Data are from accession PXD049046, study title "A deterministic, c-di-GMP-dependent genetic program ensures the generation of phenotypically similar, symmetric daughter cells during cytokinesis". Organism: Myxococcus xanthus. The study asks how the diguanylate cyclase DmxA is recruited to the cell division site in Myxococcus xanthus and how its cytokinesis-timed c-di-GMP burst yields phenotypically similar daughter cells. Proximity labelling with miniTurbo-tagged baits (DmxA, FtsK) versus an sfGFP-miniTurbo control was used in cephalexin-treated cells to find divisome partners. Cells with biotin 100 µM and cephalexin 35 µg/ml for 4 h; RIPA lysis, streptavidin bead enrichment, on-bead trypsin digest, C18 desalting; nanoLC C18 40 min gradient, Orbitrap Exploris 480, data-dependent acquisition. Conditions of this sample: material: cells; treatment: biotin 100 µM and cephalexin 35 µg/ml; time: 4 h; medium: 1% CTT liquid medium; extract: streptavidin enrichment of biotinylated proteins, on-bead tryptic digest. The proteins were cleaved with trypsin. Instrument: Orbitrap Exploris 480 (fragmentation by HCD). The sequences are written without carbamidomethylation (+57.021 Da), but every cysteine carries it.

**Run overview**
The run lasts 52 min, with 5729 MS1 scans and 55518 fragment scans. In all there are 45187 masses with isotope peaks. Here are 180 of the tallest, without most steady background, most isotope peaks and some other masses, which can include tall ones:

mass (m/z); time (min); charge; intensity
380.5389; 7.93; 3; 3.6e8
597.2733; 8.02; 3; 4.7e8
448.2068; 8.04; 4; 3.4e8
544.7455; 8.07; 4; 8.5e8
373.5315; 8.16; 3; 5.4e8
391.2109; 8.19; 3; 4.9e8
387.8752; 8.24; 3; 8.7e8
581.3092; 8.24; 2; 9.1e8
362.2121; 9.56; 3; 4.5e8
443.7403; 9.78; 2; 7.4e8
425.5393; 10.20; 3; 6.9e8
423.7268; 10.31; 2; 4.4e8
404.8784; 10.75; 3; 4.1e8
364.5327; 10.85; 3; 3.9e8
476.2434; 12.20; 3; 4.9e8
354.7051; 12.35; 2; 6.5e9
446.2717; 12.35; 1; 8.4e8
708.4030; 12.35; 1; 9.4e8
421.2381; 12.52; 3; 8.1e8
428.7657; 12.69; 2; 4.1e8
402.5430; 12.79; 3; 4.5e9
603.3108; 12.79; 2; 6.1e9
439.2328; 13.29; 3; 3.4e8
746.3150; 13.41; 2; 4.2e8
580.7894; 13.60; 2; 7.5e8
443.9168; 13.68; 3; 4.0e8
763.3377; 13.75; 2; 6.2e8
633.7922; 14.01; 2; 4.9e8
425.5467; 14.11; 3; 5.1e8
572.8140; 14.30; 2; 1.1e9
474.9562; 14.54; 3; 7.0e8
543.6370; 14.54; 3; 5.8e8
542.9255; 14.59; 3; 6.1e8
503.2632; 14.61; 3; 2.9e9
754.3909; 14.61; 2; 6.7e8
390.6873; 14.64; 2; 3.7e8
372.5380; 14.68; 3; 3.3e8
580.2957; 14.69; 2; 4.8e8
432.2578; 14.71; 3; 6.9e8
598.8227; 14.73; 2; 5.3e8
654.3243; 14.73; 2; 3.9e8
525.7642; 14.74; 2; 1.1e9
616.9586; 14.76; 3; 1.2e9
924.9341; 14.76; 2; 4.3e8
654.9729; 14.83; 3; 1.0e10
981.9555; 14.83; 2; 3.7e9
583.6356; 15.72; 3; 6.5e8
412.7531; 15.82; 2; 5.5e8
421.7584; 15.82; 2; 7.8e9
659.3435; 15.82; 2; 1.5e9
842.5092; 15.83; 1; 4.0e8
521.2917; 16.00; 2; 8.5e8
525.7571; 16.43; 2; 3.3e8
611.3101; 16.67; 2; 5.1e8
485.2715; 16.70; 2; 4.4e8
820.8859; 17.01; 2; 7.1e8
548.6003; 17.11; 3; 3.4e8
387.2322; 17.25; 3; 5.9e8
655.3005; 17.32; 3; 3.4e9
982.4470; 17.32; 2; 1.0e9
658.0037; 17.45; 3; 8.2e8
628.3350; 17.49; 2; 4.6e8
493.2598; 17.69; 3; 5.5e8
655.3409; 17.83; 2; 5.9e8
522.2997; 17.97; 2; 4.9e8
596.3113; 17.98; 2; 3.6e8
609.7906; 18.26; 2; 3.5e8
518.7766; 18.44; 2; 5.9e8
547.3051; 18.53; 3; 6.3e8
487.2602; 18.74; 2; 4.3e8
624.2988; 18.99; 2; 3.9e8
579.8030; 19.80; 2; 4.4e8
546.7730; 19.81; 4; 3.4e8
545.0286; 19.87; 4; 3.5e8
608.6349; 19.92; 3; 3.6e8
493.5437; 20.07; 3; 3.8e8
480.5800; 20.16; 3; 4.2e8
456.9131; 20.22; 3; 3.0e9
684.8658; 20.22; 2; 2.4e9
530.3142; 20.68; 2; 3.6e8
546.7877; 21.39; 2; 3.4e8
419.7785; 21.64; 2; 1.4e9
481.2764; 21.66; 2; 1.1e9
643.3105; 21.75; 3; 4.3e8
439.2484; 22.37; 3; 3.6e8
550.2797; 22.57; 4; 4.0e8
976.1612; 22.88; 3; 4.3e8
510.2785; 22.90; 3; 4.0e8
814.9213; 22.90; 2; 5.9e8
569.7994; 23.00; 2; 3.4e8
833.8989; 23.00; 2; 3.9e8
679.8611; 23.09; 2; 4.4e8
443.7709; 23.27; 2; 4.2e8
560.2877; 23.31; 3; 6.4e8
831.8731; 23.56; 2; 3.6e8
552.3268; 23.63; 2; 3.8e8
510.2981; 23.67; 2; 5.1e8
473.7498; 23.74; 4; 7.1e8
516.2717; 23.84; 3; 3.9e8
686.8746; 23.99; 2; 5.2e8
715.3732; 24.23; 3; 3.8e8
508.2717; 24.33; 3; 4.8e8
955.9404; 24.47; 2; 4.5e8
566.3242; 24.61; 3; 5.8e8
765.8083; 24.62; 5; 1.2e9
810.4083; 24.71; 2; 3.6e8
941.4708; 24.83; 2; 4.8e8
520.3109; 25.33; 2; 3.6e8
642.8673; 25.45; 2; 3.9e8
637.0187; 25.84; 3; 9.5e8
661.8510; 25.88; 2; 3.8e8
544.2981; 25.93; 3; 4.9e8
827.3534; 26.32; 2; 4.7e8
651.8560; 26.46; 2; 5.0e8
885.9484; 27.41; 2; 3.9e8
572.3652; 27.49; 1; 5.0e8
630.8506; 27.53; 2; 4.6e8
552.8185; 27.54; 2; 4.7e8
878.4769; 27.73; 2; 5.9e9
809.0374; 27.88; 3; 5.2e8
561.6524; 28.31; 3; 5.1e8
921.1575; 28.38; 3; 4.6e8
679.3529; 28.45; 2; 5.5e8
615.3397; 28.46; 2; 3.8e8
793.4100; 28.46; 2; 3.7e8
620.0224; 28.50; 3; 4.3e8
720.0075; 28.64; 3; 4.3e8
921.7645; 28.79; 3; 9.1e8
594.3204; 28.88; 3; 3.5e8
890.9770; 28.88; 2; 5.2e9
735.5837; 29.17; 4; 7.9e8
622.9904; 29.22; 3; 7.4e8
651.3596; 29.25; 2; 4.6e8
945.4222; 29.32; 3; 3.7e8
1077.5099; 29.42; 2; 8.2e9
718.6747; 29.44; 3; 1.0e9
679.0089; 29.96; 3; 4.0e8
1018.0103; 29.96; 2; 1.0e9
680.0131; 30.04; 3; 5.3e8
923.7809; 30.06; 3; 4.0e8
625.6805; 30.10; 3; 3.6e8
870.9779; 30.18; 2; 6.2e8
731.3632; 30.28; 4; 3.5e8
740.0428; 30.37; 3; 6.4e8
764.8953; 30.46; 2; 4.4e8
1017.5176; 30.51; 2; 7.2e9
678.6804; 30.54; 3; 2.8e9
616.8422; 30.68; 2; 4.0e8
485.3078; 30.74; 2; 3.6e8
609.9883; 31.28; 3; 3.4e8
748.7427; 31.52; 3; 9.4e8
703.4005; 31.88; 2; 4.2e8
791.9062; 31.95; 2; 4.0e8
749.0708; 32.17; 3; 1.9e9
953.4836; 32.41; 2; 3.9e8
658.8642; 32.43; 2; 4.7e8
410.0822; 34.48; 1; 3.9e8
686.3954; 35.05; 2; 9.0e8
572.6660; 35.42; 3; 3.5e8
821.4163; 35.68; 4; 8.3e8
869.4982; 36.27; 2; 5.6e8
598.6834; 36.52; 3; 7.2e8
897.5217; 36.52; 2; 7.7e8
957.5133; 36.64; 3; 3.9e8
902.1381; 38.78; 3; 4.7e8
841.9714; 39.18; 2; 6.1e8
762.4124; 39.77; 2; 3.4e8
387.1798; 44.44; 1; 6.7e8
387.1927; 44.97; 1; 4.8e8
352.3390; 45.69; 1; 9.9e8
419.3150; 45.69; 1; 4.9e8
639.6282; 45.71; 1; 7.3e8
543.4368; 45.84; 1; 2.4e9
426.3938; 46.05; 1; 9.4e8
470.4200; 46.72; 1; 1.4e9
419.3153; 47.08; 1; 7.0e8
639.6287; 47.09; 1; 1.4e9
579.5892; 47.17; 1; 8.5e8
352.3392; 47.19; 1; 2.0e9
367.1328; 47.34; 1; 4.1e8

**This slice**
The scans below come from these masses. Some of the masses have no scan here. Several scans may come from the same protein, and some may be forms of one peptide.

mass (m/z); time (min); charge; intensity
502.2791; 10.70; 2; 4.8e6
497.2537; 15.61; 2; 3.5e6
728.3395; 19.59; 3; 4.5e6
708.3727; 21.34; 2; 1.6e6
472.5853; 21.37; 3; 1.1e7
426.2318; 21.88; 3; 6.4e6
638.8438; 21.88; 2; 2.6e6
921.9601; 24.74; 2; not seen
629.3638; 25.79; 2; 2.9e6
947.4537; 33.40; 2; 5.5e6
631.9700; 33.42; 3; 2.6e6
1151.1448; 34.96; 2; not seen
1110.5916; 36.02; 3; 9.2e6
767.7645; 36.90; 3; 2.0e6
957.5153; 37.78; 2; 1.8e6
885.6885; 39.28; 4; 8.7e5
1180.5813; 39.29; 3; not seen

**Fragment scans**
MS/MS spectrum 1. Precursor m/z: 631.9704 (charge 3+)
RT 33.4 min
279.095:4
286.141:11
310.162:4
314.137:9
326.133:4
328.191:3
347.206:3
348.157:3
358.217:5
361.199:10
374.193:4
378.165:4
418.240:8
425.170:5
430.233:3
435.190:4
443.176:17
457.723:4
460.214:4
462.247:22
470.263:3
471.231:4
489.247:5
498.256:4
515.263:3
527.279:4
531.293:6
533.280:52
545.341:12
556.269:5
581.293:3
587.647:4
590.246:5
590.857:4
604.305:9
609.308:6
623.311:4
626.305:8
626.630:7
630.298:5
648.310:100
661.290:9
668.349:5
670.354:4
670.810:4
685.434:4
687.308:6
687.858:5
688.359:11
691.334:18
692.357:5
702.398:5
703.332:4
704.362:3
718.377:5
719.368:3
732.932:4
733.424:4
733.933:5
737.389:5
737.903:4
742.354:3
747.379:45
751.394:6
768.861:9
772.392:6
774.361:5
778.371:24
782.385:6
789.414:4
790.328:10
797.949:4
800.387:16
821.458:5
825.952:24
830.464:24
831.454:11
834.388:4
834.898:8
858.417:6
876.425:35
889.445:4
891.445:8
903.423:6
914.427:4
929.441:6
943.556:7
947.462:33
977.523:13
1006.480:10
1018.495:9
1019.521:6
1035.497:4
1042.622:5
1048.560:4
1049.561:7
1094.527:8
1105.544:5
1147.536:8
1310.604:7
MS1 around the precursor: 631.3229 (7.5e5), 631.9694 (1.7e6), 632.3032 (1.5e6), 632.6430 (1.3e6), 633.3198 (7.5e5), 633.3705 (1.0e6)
Assignment: LMLPESEFAEVDATWR
Estimated confidence: 0.99
What each peak is:
| m/z | ion |
|---|---|
| 361.20 | y_2 +WR |
| 462.25 | y_3 +T |
| 533.28 | y_4 +A |
| 648.31 | y_5 +D |
| 747.38 | y_6 +V |
| 374.19 | y_6(2+) |
| 876.43 | y_7 +E |
| 1094.53 | y_9 +FA |
| 1310.60 | y_11 +SE |
| 358.22 | b_3 +LML |
| 800.39 | b_7 |
| 947.46 | b_8 +F |
| 1018.50 | b_9 +A |
| 1147.54 | b_10 +E |
| 630.30 | y_5-18 |
| 858.42 | y_7-18 |
| 929.44 | b_8-18 |
| 772.39 | a_7 |
| 626.31 | parent-17(3+) |
| 314.14 | int PES |
| 348.16 | int EFA |
| 435.19 | int SEFA |
| 443.18 | int PESE |
| 471.23 | int MLPE |
| 590.25 | int PESEF |
Probably mixed in: DVAFGAWDIIR, 2+, precursor 631.83. Ions: b_3 286.14, y_5 702.40, y_8 977.52, y_9 1048.56

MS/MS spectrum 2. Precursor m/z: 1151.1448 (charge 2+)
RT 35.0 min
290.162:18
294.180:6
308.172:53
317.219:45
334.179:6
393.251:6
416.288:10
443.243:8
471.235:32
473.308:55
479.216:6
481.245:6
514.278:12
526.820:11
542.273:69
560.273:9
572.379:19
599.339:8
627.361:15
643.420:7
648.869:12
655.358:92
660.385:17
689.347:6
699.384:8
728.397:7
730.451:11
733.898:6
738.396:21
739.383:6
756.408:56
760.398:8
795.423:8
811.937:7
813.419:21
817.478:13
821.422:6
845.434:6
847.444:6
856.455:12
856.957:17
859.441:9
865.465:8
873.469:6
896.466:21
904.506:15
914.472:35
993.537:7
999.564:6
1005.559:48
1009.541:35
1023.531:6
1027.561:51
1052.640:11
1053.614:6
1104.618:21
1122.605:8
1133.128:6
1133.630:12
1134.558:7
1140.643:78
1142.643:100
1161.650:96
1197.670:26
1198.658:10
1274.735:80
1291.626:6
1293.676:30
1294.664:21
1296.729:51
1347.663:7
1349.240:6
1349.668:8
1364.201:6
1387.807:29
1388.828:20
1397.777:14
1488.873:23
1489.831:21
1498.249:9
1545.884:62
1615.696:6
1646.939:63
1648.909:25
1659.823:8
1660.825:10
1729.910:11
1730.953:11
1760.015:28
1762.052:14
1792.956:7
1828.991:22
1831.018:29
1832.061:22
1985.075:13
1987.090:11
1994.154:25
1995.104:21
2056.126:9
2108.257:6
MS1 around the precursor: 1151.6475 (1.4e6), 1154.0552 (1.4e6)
Assignment: HGIYALTGTIIGVTSSSAVGVAVK
Estimated confidence: 0.99
What each peak is:
| m/z | ion |
|---|---|
| 317.22 | y_3 +AVK |
| 416.29 | y_4 +V |
| 473.31 | y_5 +G |
| 572.38 | y_6 +V |
| 643.42 | y_7 +A |
| 730.45 | y_8 +S |
| 817.48 | y_9 +S |
| 904.51 | y_10 +S |
| 1005.56 | y_11 +T |
| 1104.62 | y_12 +V |
| 1161.65 | y_13 +G |
| 1274.74 | y_14 +I |
| 1387.81 | y_15 +I |
| 1488.87 | y_16 +T |
| 1545.88 | y_17 +G |
| 1646.94 | y_18 +T |
| 1760.02 | y_19 +L |
| 1994.15 | y_21 +YA |
| 308.17 | b_3 +HGI |
| 471.24 | b_4 +Y |
| 542.27 | b_5 +A |
| 655.36 | b_6 +L |
| 756.41 | b_7 +T |
| 813.42 | b_8 +G |
| 914.47 | b_9 +T |
| 1027.56 | b_10 +I |
| 1140.64 | b_11 +I |
| 1197.67 | b_12 +G |
| 599.34 | b_12(2+) |
| 1296.73 | b_13 +V |
| 648.87 | b_13(2+) |
| 1397.78 | b_14 +T |
| 699.38 | b_14(2+) |
| 1729.91 | b_18 |
| 865.47 | b_18(2+) |
| 1828.99 | b_19 +V |
| 1985.08 | b_21 +GV |
| 2056.13 | b_22 +A |
| 290.16 | b_3-18 |
| 738.40 | b_7-18 |
| 795.42 | b_8-18 |
| 896.47 | b_9-18 |
| 1009.54 | b_10-18 |
| 733.90 | b_15-18(2+) |
| 856.46 | b_18-18(2+) |
| 443.24 | a_4 |
| 514.28 | a_5 |
| 627.36 | a_6 |
| 999.56 | a_10 |
| 1142.64 | parent-17(2+) |
| 334.18 | int GIY |
| 856.96 | b_18-18(2+) iso1 |

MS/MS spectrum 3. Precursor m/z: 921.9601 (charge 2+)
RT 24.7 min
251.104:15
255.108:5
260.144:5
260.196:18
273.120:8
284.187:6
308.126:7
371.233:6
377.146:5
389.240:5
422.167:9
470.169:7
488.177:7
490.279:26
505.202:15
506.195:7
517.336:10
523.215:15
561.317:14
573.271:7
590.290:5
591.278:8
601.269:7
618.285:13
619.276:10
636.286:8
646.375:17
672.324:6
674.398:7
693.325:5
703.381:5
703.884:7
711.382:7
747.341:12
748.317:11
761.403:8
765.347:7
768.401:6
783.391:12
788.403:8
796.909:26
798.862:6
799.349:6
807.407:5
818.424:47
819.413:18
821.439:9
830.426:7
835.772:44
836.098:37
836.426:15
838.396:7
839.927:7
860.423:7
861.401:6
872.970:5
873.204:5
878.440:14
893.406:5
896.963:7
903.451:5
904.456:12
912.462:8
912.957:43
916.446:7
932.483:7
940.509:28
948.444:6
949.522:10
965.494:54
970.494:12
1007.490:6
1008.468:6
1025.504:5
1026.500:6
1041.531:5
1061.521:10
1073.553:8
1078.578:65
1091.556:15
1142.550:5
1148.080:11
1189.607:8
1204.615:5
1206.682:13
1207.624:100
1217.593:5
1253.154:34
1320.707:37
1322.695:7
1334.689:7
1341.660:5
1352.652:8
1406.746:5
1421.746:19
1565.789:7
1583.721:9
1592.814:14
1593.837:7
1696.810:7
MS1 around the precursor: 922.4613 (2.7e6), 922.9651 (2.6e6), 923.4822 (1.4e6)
Assignment: SYGNTIELFGDEKEIK
Estimated confidence: 0.99
What each peak is:
| m/z | ion |
|---|---|
| 260.20 | y_2 +IK |
| 389.24 | y_3 +E |
| 517.34 | y_4 +K |
| 646.38 | y_5 +E |
| 761.40 | y_6 +D |
| 818.42 | y_7 +G |
| 965.49 | y_8 +F |
| 1078.58 | y_9 +L |
| 1207.62 | y_10 +E |
| 1320.71 | y_11 +I |
| 1421.75 | y_12 +T |
| 711.38 | y_12(2+) |
| 768.40 | y_13(2+) +N |
| 1592.81 | y_14 +G |
| 796.91 | y_14(2+) |
| 251.10 | b_2 +SY |
| 308.13 | b_3 +G |
| 422.17 | b_4 +N |
| 523.22 | b_5 +T |
| 765.35 | b_7 +IE |
| 878.44 | b_8 +L |
| 1025.50 | b_9 +F |
| 1583.72 | b_14 |
| 1696.81 | b_15 +I |
| 371.23 | y_3-18 |
| 1189.61 | y_10-18 |
| 788.40 | y_14-17(2+) |
| 505.20 | b_5-18 |
| 506.20 | b_5-17 |
| 618.29 | b_6-18 |
| 619.28 | b_6-17 |
| 747.34 | b_7-18 |
| 748.32 | b_7-17 |
| 860.42 | b_8-18 |
| 861.40 | b_8-17 |
| 1007.49 | b_9-18 |
| 1008.47 | b_9-17 |
| 912.96 | parent-18(2+) |
| 255.11 | int GNT-18 |
| 273.12 | int GNT |
| 1026.50 | b_9 iso1 |

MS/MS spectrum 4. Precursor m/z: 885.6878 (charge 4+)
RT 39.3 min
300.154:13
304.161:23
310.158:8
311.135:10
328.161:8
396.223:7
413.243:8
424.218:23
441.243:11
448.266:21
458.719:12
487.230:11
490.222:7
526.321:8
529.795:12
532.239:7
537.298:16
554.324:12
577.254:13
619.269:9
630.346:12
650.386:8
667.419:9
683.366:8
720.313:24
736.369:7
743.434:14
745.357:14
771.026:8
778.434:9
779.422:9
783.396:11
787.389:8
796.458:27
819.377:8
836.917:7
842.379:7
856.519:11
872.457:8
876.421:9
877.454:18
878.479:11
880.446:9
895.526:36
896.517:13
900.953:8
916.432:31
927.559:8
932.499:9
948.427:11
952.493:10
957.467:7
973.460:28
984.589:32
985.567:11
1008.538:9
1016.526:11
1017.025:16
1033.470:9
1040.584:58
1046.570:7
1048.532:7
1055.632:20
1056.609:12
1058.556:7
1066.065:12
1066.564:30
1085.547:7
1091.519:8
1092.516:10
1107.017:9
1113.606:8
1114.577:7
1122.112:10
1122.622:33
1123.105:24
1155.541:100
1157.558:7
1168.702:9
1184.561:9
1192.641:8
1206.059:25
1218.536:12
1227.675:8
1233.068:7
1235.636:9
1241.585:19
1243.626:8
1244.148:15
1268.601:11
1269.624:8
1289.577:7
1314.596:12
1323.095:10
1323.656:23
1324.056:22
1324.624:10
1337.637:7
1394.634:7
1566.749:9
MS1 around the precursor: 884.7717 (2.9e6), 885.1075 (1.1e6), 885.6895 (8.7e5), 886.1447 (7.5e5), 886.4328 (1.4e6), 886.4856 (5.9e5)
Assignment: QAGAILLEVYATPFAVHDK(bio)AGGMGPVTEADER
Estimated confidence: 0.85
Could also be: another sequence or form (0.15)
What each peak is:
| m/z | ion |
|---|---|
| 304.16 | y_2 +ER |
| 490.22 | y_4 +AD |
| 619.27 | y_5 +E |
| 720.31 | y_6 +T |
| 819.38 | y_7 +V |
| 916.43 | y_8 +P |
| 458.72 | y_8(2+) |
| 973.46 | y_9 +G |
| 487.23 | y_9(2+) |
| 1218.54 | y_12 +GGM |
| 1289.58 | y_13 +A |
| 948.43 | y_16(2+) +HDK(bio) |
| 1033.47 | y_18(2+) +AV |
| 1107.02 | y_19(2+) +F |
| 1155.54 | y_20(2+) +P |
| 1206.06 | y_21(2+) +T |
| 1241.59 | y_22(2+) +A |
| 1323.10 | y_23(2+) +Y |
| 328.16 | b_4 |
| 441.24 | b_5 +I |
| 554.32 | b_6 +L |
| 667.42 | b_7 +L |
| 796.46 | b_8 +E |
| 895.53 | b_9 +V |
| 1233.07 | y_22-17(2+) |
| 1314.60 | y_23-17(2+) |
| 311.14 | b_4-17 |
| 424.22 | b_5-17 |
| 537.30 | b_6-17 |
| 650.39 | b_7-17 |
| 778.43 | b_8-18 |
| 779.42 | b_8-17 |
| 1040.58 | b_10-18 |

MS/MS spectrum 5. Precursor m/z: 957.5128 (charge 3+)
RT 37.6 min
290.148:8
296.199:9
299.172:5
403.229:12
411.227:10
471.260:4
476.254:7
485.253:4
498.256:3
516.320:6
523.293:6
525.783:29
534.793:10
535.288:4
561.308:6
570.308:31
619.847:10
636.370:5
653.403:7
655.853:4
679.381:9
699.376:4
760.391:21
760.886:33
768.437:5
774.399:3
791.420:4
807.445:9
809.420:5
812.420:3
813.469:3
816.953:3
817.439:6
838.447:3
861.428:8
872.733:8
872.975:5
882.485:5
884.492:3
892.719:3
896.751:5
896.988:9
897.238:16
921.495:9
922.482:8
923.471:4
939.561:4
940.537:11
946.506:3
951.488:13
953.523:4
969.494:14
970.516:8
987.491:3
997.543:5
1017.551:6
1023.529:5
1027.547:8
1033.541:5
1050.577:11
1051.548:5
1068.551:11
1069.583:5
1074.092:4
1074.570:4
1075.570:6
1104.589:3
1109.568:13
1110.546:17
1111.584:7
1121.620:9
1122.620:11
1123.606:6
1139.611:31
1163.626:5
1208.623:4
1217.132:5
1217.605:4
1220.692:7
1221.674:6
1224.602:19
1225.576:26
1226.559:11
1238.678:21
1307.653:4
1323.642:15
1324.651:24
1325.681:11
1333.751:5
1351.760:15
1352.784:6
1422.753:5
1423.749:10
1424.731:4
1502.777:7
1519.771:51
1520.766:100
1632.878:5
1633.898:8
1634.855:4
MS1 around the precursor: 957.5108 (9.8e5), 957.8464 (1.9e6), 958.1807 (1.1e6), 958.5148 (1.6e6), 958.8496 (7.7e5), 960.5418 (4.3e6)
Assignment: not identified

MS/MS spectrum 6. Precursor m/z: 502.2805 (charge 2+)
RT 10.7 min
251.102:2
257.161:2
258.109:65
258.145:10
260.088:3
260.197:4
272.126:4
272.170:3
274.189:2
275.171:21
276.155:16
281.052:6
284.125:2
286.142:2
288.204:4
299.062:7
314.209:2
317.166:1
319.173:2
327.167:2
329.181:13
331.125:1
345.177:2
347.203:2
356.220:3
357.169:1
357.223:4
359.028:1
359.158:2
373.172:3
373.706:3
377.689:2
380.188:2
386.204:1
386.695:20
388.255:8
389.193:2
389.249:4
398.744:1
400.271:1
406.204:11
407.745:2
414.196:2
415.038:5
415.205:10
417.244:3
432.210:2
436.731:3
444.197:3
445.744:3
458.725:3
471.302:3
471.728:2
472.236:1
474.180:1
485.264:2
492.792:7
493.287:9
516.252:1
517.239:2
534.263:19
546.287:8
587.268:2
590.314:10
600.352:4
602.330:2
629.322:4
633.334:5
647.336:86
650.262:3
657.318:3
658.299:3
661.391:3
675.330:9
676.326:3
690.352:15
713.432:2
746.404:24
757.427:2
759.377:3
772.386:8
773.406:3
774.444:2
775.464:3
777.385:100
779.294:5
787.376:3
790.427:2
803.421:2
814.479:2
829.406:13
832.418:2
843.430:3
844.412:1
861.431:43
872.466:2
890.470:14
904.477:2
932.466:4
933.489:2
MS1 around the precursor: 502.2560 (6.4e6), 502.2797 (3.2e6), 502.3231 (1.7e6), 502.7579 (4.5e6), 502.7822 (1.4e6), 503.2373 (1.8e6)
Assignment: ILSGVQSSGR
Estimated confidence: 0.99
What each peak is:
| m/z | ion |
|---|---|
| 319.17 | y_3 +SGR |
| 406.20 | y_4 +S |
| 534.26 | y_5 +Q |
| 633.33 | y_6 +V |
| 317.17 | y_6(2+) |
| 690.35 | y_7 +G |
| 777.39 | y_8 +S |
| 389.19 | y_8(2+) |
| 890.47 | y_9 +L |
| 445.74 | y_9(2+) |
| 314.21 | b_3 +ILS |
| 516.25 | y_5-18 |
| 517.24 | y_5-17 |
| 759.38 | y_8-18 |
| 380.19 | y_8-18(2+) |
| 872.47 | y_9-18 |
| 436.73 | y_9-18(2+) |
| 258.15 | int LSG |
Probably mixed in: AADVGSDIAGK, 2+, precursor 502.26. Ions: b_3 258.11, y_3 275.17, y_4 388.26, b_5 414.20, y_6 590.31, y_7 647.34, y_8 746.40, y_9 861.43, y_10 932.47

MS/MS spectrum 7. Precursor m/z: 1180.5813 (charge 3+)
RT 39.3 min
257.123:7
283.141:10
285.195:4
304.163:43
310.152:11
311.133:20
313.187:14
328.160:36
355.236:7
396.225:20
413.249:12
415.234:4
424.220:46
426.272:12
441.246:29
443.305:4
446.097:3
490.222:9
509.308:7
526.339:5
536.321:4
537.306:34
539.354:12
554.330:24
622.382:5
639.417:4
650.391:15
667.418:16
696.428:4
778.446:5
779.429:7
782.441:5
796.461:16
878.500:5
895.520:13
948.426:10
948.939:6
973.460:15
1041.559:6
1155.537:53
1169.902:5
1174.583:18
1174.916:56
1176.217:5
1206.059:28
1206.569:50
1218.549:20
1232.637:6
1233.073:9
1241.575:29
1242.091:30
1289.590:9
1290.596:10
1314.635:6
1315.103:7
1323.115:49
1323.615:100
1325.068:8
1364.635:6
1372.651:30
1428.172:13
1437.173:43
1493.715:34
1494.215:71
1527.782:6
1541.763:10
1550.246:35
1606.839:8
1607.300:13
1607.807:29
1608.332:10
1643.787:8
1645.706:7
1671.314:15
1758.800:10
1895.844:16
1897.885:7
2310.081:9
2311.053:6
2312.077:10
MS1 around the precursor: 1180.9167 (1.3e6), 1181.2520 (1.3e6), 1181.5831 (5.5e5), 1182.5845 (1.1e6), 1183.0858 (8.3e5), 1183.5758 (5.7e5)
Assignment: QAGAILLEVYATPFAVHDK(bio)AGGMGPVTEADER
Estimated confidence: 0.45
Could also be: another sequence or form (0.55)
What each peak is:
| m/z | ion |
|---|---|
| 304.16 | y_2 +ER |
| 490.22 | y_4 +AD |
| 973.46 | y_9 |
| 1218.55 | y_12 +GGM |
| 1289.59 | y_13 +A |
| 1758.80 | y_15 +DK(bio) |
| 1895.84 | y_16 +H |
| 948.43 | y_16(2+) |
| 2310.08 | y_20 |
| 1155.54 | y_20(2+) |
| 1206.06 | y_21(2+) +T |
| 1241.58 | y_22(2+) +A |
| 1323.12 | y_23(2+) +Y |
| 1372.65 | y_24(2+) +V |
| 1437.17 | y_25(2+) +E |
| 1493.72 | y_26(2+) +L |
| 1550.25 | y_27(2+) +L |
| 257.12 | b_3 +QAG |
| 328.16 | b_4 +A |
| 441.25 | b_5 +I |
| 554.33 | b_6 +L |
| 667.42 | b_7 +L |
| 796.46 | b_8 +E |
| 895.52 | b_9 +V |
| 1233.07 | y_22-17(2+) |
| 1428.17 | y_25-18(2+) |
| 1541.76 | y_27-17(2+) |
| 310.15 | b_4-18 |
| 311.13 | b_4-17 |
| 424.22 | b_5-17 |
| 536.32 | b_6-18 |
| 537.31 | b_6-17 |
| 650.39 | b_7-17 |
| 778.45 | b_8-18 |
| 779.43 | b_8-17 |
| 878.50 | b_9-17 |
| 1041.56 | b_10-17 |
| 413.25 | a_5 |
| 526.34 | a_6 |
| 639.42 | a_7 |
| 1174.58 | parent-18(3+) |
| 1174.92 | parent-17(3+) |
| 313.19 | int AGAI |
| 355.24 | int GAIL |
| 415.23 | int PFAV |
| 1206.57 | y_21(2+) iso1 |
| 1290.60 | y_13 iso1 |
| 1323.62 | y_23(2+) iso1 |
| 1494.22 | y_26(2+) iso1 |

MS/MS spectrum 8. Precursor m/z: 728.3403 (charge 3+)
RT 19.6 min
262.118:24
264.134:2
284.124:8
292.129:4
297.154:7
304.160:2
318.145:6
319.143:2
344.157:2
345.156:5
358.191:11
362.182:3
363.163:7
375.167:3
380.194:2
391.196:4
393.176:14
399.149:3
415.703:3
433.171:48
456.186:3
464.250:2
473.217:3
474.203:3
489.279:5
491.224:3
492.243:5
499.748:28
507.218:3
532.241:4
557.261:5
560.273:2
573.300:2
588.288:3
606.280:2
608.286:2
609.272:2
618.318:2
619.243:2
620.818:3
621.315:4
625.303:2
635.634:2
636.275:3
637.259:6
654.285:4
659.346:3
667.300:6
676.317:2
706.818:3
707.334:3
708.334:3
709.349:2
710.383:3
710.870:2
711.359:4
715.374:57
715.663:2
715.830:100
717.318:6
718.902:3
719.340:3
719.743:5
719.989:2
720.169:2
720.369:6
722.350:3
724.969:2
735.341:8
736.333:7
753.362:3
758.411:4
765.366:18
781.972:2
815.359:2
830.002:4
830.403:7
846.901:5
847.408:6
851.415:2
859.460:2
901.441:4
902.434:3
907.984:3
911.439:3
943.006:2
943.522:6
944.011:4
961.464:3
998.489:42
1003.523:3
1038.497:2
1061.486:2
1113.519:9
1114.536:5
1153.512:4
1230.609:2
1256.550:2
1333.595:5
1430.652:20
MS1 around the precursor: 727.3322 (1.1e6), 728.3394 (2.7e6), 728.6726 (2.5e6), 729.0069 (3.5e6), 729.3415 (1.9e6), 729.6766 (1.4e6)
Assignment: FNTQYVPGYDPADPEGKER
Estimated confidence: 0.99
What each peak is:
| m/z | ion |
|---|---|
| 304.16 | y_2 +ER |
| 489.28 | y_4 +GK |
| 618.32 | y_5 +E |
| 715.37 | y_6 +P |
| 358.19 | y_6(2+) |
| 830.40 | y_7 +D |
| 415.70 | y_7(2+) |
| 901.44 | y_8 +A |
| 998.49 | y_9 +P |
| 499.75 | y_9(2+) |
| 1113.52 | y_10 +D |
| 557.26 | y_10(2+) |
| 1333.60 | y_12 +GY |
| 667.30 | y_12(2+) |
| 1430.65 | y_13 +P |
| 715.83 | y_13(2+) |
| 765.37 | y_14(2+) +V |
| 846.90 | y_15(2+) +Y |
| 961.46 | y_17(2+) +TQ |
| 262.12 | b_2 +FN |
| 363.16 | b_3 +T |
| 491.22 | b_4 +Q |
| 654.29 | b_5 +Y |
| 753.36 | b_6 +V |
| 706.82 | y_13-18(2+) |
| 345.16 | b_3-18 |
| 473.22 | b_4-18 |
| 474.20 | b_4-17 |
| 636.28 | b_5-18 |
| 637.26 | b_5-17 |
| 735.34 | b_6-18 |
| 736.33 | b_6-17 |
| 264.13 | int QY-28 |
| 284.12 | int DPA |
| 292.13 | int QY |
| 318.15 | int PGY |
| 344.16 | int NTQ |
| 375.17 | int TQY-18 |
| 391.20 | int QYV |
| 393.18 | int TQY |
| 399.15 | int DPAD |
| 433.17 | int PGYD |
| 492.24 | int TQYV |
| 507.22 | int NTQY |
| 847.41 | y_15(2+) iso1 |

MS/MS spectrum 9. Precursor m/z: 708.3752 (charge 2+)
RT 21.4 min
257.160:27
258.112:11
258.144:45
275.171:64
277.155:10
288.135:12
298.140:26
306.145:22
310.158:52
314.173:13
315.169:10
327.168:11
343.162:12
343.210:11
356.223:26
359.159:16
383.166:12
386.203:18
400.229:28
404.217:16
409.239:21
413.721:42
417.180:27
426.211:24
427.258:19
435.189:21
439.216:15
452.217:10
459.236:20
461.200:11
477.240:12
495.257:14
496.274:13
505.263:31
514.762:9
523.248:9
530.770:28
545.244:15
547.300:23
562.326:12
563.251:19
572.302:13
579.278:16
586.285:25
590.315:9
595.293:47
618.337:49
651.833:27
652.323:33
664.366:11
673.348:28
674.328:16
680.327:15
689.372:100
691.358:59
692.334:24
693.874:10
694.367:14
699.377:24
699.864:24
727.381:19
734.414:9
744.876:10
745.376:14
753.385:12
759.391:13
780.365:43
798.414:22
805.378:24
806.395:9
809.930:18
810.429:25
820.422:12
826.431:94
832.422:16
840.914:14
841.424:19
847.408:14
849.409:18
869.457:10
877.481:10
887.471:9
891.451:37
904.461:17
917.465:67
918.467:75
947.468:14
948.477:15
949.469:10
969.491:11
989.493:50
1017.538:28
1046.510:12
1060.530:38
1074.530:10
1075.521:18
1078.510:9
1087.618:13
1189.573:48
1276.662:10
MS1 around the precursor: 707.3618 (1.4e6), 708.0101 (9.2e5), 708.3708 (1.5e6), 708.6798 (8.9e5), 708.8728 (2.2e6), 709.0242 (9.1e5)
Assignment: LLEAYHAAFGPAR
Estimated confidence: 0.99
What each peak is:
| m/z | ion |
|---|---|
| 343.21 | y_3 +PAR |
| 400.23 | y_4 +G |
| 547.30 | y_5 +F |
| 618.34 | y_6 +A |
| 689.37 | y_7 +A |
| 826.43 | y_8 +H |
| 413.72 | y_8(2+) |
| 989.49 | y_9 +Y |
| 495.26 | y_9(2+) |
| 1060.53 | y_10 +A |
| 530.77 | y_10(2+) |
| 1189.57 | y_11 +E |
| 595.29 | y_11(2+) |
| 651.83 | y_12(2+) +L |
| 356.22 | b_3 +LLE |
| 427.26 | b_4 +A |
| 590.32 | b_5 +Y |
| 727.38 | b_6 +H |
| 798.41 | b_7 +A |
| 869.46 | b_8 +A |
| 586.29 | y_11-18(2+) |
| 409.24 | b_4-18 |
| 572.30 | b_5-18 |
| 562.33 | a_5 |
| 699.38 | parent-18(2+) |
| 699.86 | parent-17(2+) |
| 314.17 | int LEA |

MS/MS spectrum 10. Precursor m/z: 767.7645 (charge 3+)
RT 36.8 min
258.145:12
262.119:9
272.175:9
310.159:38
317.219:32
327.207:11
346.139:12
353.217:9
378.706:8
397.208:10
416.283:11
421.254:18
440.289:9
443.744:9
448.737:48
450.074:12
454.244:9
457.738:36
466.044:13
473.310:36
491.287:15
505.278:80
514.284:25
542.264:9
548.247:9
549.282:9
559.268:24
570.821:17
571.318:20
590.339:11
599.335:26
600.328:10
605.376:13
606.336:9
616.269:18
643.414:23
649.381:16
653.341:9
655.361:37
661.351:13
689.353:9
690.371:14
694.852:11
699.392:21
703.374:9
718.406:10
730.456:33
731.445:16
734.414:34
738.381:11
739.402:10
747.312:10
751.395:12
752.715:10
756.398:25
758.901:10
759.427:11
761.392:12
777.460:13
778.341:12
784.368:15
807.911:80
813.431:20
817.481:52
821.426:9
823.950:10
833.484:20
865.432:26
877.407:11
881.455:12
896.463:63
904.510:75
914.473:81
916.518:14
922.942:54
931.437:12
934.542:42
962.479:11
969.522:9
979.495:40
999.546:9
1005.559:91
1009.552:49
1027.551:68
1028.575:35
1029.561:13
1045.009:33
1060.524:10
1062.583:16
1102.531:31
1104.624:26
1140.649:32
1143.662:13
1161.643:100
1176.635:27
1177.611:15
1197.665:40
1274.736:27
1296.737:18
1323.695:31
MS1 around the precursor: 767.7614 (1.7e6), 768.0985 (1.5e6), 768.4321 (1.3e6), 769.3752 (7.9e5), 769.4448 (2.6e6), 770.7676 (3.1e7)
Same neutral mass as scan 2, at another charge, but 2 min later. Shared peaks include that scan's y_7, y_8, y_9, y_10, y_11, y_12, y_13 and y_14.
Assignment: HGIYALTGTIIGVTSSSAVGVAVK
Estimated confidence: 0.99
What each peak is:
| m/z | ion |
|---|---|
| 317.22 | y_3 +AVK |
| 416.28 | y_4 +V |
| 473.31 | y_5 +G |
| 643.41 | y_7 +AV |
| 730.46 | y_8 +S |
| 817.48 | y_9 +S |
| 904.51 | y_10 +S |
| 1005.56 | y_11 +T |
| 1104.62 | y_12 +V |
| 1161.64 | y_13 +G |
| 1274.74 | y_14 +I |
| 542.26 | b_5 |
| 655.36 | b_6 +L |
| 756.40 | b_7 +T |
| 378.71 | b_7(2+) |
| 813.43 | b_8 +G |
| 914.47 | b_9 +T |
| 457.74 | b_9(2+) |
| 1027.55 | b_10 +I |
| 514.28 | b_10(2+) |
| 1140.65 | b_11 +I |
| 570.82 | b_11(2+) |
| 1197.67 | b_12 +G |
| 599.34 | b_12(2+) |
| 1296.74 | b_13 +V |
| 699.39 | b_14(2+) +T |
| 1028.58 | b_22(2+) |
| 738.38 | b_7-18 |
| 896.46 | b_9-18 |
| 448.74 | b_9-18(2+) |
| 1009.55 | b_10-18 |
| 505.28 | b_10-18(2+) |
| 590.34 | b_12-18(2+) |
| 258.15 | int GVT |
| 571.32 | b_11(2+) iso1 |
Probably mixed in: LVFNQTVEALFVR, 2+, precursor 768.43. Ions: y_3 421.25, y_5 605.38, b_6 703.37, y_7 833.48, y_8 934.54, y_10 1176.64

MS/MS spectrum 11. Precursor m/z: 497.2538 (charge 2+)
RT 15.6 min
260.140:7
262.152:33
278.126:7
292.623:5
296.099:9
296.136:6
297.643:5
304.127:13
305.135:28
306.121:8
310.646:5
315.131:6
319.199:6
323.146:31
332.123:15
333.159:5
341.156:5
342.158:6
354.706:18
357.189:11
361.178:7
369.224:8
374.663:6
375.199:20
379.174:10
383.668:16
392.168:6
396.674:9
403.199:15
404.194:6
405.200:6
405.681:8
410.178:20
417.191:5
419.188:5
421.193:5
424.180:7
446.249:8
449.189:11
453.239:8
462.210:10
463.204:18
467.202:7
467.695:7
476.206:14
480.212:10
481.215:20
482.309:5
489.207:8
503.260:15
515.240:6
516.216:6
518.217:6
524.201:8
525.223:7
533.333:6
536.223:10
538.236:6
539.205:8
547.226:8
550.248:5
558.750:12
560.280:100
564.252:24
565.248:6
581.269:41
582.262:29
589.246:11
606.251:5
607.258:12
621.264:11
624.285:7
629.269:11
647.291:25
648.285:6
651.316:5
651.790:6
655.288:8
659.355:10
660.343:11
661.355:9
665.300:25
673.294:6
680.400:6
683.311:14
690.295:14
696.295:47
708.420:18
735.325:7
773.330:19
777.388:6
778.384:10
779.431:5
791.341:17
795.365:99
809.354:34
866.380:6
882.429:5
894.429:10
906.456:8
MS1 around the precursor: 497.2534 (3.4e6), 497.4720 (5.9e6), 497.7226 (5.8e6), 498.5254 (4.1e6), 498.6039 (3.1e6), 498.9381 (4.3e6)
Assignment: no confident match

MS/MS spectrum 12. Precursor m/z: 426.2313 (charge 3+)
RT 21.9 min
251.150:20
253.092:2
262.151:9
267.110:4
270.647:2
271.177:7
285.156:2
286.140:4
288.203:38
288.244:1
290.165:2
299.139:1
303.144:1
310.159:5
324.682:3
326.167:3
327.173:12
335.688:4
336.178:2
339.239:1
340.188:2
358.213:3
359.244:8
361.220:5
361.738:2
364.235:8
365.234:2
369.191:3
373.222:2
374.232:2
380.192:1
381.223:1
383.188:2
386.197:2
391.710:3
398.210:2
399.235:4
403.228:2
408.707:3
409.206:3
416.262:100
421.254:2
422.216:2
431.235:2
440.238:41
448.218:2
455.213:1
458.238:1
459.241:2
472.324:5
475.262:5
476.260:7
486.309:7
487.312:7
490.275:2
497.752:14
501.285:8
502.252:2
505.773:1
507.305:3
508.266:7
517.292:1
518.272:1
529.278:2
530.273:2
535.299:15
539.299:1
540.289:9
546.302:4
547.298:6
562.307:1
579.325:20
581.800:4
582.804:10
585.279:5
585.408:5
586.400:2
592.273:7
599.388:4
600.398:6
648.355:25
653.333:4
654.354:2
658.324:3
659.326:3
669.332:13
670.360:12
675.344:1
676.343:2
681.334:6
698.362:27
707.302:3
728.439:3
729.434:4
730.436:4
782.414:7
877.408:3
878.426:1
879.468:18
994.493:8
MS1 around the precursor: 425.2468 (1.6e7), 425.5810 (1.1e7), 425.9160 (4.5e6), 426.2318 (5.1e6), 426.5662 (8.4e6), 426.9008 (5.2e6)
Assignment: LHIGNYYGALR
Estimated confidence: 0.99
What each peak is:
| m/z | ion |
|---|---|
| 288.20 | y_2 +LR |
| 359.24 | y_3 +A |
| 416.26 | y_4 +G |
| 579.33 | y_5 +Y |
| 290.17 | y_5(2+) |
| 251.15 | b_2 +LH |
| 364.24 | b_3 +I |
| 421.25 | b_4 +G |
| 535.30 | b_5 +N |
| 698.36 | b_6 +Y |
| 271.18 | y_2-17 |
| 399.24 | y_4-17 |
| 517.29 | b_5-18 |
| 518.27 | b_5-17 |
| 681.33 | b_6-17 |
| 422.22 | b_7-18(2+) |
| 507.31 | a_5 |
| 285.16 | int IGN |
| 448.22 | int IGNY |
Probably mixed in: KPFLLEANVSR, 3+, precursor 425.25. Ions: y_2 262.15, y_3 361.22, b_3 373.22, y_4 475.26, b_4 486.31, y_5 546.30, b_5 599.39, y_6 675.34, b_6 728.44

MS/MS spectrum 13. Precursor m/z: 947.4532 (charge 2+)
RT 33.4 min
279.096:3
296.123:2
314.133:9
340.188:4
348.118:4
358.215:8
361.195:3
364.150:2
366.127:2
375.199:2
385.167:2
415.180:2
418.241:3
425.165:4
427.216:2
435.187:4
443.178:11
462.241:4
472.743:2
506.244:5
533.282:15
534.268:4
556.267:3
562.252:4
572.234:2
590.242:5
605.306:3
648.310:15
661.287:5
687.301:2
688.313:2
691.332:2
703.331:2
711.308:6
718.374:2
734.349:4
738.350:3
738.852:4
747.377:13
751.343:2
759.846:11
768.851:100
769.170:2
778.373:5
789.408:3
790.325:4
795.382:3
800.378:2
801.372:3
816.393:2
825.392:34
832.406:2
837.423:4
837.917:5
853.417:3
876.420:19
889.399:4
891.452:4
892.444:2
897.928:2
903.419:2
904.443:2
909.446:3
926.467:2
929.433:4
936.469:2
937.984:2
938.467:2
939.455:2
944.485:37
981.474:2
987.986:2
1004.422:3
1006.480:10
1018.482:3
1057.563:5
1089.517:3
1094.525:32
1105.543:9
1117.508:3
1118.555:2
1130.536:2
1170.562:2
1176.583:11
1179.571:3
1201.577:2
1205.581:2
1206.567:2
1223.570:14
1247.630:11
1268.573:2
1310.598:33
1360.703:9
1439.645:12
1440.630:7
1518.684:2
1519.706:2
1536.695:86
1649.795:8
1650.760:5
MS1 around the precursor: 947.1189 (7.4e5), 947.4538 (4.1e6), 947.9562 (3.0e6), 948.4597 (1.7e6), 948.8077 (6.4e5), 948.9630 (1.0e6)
The same neutral mass as scan 1, at another charge and at about the same time. Shared peaks include that scan's y_2, y_3, y_4, y_5, y_6, y_7, y_9 and y_11.
Assignment: LMLPESEFAEVDATWR
Estimated confidence: 0.99
What each peak is:
| m/z | ion |
|---|---|
| 361.20 | y_2 +WR |
| 462.24 | y_3 +T |
| 533.28 | y_4 +A |
| 648.31 | y_5 +D |
| 747.38 | y_6 +V |
| 876.42 | y_7 +E |
| 1094.53 | y_9 +FA |
| 1223.57 | y_10 +E |
| 1310.60 | y_11 +S |
| 1439.65 | y_12 +E |
| 1536.70 | y_13 +P |
| 768.85 | y_13(2+) |
| 825.39 | y_14(2+) +L |
| 358.22 | b_3 +LML |
| 800.38 | b_7 |
| 1018.48 | b_9 +FA |
| 1518.68 | y_13-18 |
| 759.85 | y_13-18(2+) |
| 816.39 | y_14-18(2+) |
| 296.12 | int PES-18 |
| 314.13 | int PES |
| 340.19 | int LPE |
| 364.15 | int SEF |
| 415.18 | int AEVD |
| 427.22 | int LPES |
| 435.19 | int SEFA |
| 443.18 | int PESE |
| 590.24 | int PESEF |

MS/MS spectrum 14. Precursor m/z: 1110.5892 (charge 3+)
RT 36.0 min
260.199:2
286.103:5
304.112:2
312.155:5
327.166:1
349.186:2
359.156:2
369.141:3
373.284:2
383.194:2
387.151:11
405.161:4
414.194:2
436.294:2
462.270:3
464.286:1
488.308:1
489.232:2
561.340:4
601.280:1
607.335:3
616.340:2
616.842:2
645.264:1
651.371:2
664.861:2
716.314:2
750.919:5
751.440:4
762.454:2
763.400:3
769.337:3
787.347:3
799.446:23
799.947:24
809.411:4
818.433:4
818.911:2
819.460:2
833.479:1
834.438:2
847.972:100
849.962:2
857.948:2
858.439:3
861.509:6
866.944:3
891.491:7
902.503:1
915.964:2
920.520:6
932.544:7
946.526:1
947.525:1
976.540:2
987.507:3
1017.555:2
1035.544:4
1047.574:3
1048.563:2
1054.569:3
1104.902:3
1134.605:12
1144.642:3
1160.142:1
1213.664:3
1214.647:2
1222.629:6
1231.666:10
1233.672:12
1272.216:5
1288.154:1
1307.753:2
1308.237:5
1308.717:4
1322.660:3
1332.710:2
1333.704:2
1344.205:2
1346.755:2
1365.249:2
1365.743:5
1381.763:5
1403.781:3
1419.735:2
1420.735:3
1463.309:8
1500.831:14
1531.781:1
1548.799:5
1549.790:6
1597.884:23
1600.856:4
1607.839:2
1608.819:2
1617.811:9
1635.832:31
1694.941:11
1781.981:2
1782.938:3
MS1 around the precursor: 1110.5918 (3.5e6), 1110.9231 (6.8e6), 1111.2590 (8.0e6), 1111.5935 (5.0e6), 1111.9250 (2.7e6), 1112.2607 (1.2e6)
Assignment: TDSTPVDAPKPLPTQSPPPGLVSDAPLYDLLK
Estimated confidence: 0.99
What each peak is:
| m/z | ion |
|---|---|
| 260.20 | y_2 +LK |
| 373.28 | y_3 +L |
| 488.31 | y_4 +D |
| 651.37 | y_5 +Y |
| 861.51 | y_7 +PL |
| 932.54 | y_8 +A |
| 1047.57 | y_9 +D |
| 1134.61 | y_10 +S |
| 1233.67 | y_11 +V |
| 1346.76 | y_12 +L |
| 1403.78 | y_13 +G |
| 1500.83 | y_14 +P |
| 750.92 | y_14(2+) |
| 1597.88 | y_15 +P |
| 799.45 | y_15(2+) |
| 1694.94 | y_16 +P |
| 847.97 | y_16(2+) |
| 1781.98 | y_17 +S |
| 891.49 | y_17(2+) |
| 1054.57 | y_20(2+) +PTQ |
| 1272.22 | y_24(2+) |
| 1365.25 | y_26(2+) +DA |
| 1463.31 | y_28(2+) +PV |
| 304.11 | b_3 +TDS |
| 405.16 | b_4 +T |
| 601.28 | b_6 +PV |
| 716.31 | b_7 +D |
| 787.35 | b_8 +A |
| 1222.63 | b_12 |
| 1420.74 | b_14 +PT |
| 1548.80 | b_15 +Q |
| 1635.83 | b_16 +S |
| 866.94 | b_17(2+) +P |
| 946.53 | y_18-18(2+) |
| 286.10 | b_3-18 |
| 387.15 | b_4-18 |
| 769.34 | b_8-18 |
| 1531.78 | b_15-17 |
| 1617.81 | b_16-18 |
| 809.41 | b_16-18(2+) |
| 857.95 | b_17-18(2+) |
| 858.44 | b_17-17(2+) |
| 1607.84 | a_16 |
| 1104.90 | parent-17(3+) |
| 312.16 | int PVD |
| 327.17 | int PTQ |
| 349.19 | int PPPG |
| 383.19 | int PVDA |
| 436.29 | int PKPL |
| 462.27 | int PPPGL |
| 464.29 | int PPGLV |
| 489.23 | int PLYD |
| 561.34 | int PPPGLV |
| 799.95 | y_15(2+) iso1 |
| 1365.74 | y_26(2+) iso1 |
| 1549.79 | b_15 iso1 |

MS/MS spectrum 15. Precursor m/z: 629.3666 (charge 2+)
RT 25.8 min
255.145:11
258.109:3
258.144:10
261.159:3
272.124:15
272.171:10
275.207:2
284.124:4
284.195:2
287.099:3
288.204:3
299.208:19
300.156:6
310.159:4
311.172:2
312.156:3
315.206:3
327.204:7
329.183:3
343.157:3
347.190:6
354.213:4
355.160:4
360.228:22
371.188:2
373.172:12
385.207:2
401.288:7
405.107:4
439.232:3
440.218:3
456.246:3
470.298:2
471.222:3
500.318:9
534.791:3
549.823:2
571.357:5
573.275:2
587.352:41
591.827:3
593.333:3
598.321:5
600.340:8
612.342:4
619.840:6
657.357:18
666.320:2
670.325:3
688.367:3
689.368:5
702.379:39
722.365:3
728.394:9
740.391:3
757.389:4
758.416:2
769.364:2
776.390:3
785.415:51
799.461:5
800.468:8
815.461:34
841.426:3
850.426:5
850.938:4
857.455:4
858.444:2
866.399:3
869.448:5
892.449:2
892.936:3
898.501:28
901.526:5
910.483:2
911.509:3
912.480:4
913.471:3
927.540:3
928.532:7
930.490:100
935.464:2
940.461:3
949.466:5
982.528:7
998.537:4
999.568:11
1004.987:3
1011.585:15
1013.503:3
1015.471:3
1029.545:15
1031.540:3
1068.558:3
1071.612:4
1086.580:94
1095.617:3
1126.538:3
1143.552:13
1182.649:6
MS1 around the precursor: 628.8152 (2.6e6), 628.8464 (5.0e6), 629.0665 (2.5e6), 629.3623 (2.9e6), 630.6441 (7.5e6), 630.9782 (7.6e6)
Assignment: VFLLGAGPGVAEK
Estimated confidence: 0.99
What each peak is:
| m/z | ion |
|---|---|
| 347.19 | y_3 +AEK |
| 600.34 | y_6 +PGV |
| 657.36 | y_7 +G |
| 329.18 | y_7(2+) |
| 728.39 | y_8 +A |
| 785.42 | y_9 +G |
| 898.50 | y_10 +L |
| 1011.59 | y_11 +L |
| 360.23 | b_3 +VFL |
| 258.14 | y_2-18 |
Probably mixed in: AVGVDLDGELLR, 2+, precursor 628.85. Ions: y_2 288.20, b_4 327.20, y_3 401.29, y_5 587.35, y_6 702.38, y_7 815.46, y_8 930.49, y_10 1086.58

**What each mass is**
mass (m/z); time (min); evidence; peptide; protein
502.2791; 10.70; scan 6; ILSGVQSSGR; agmD
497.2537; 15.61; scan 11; not assigned; -
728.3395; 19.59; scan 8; FNTQYVPGYDPADPEGKER; agmD
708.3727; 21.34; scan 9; LLEAYHAAFGPAR; agmD
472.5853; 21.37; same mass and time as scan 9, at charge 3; LLEAYHAAFGPAR; agmD
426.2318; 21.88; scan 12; LHIGNYYGALR; agmD
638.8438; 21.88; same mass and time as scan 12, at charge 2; LHIGNYYGALR; agmD
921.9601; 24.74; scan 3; SYGNTIELFGDEKEIK; agmD
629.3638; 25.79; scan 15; VFLLGAGPGVAEK; Glycosyl transferase (A0AAE6KW40)
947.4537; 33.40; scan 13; LMLPESEFAEVDATWR; agmD
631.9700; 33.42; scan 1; LMLPESEFAEVDATWR; agmD
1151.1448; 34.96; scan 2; HGIYALTGTIIGVTSSSAVGVAVK; Lipoprotein (A0AAE6KWT9)
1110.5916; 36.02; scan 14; TDSTPVDAPKPLPTQSPPPGLVSDAPLYDLLK; agmD
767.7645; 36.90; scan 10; HGIYALTGTIIGVTSSSAVGVAVK; Lipoprotein (A0AAE6KWT9)
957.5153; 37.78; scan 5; not assigned; -
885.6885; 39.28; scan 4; QAGAILLEVYATPFAVHDK(bio)AGGMGPVTEADER; 3'(2'),5-bisphosphonucleoside 3'(2')-phosphohydrolase (A0A7Y4IMG0)
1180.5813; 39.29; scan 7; QAGAILLEVYATPFAVHDK(bio)AGGMGPVTEADER (only a guess); 3'(2'),5-bisphosphonucleoside 3'(2')-phosphohydrolase (A0A7Y4IMG0), if the peptide is right

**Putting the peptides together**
- Scans 1, 3, 6, 8, 9, 12, 13 and 14: 7 peptides of Tryptophan--tRNA ligase (agmD, Q84FE2). These scans cover residues 3-23, 160-178, 210-225, 233-280 and 293-305 of its 347 residues.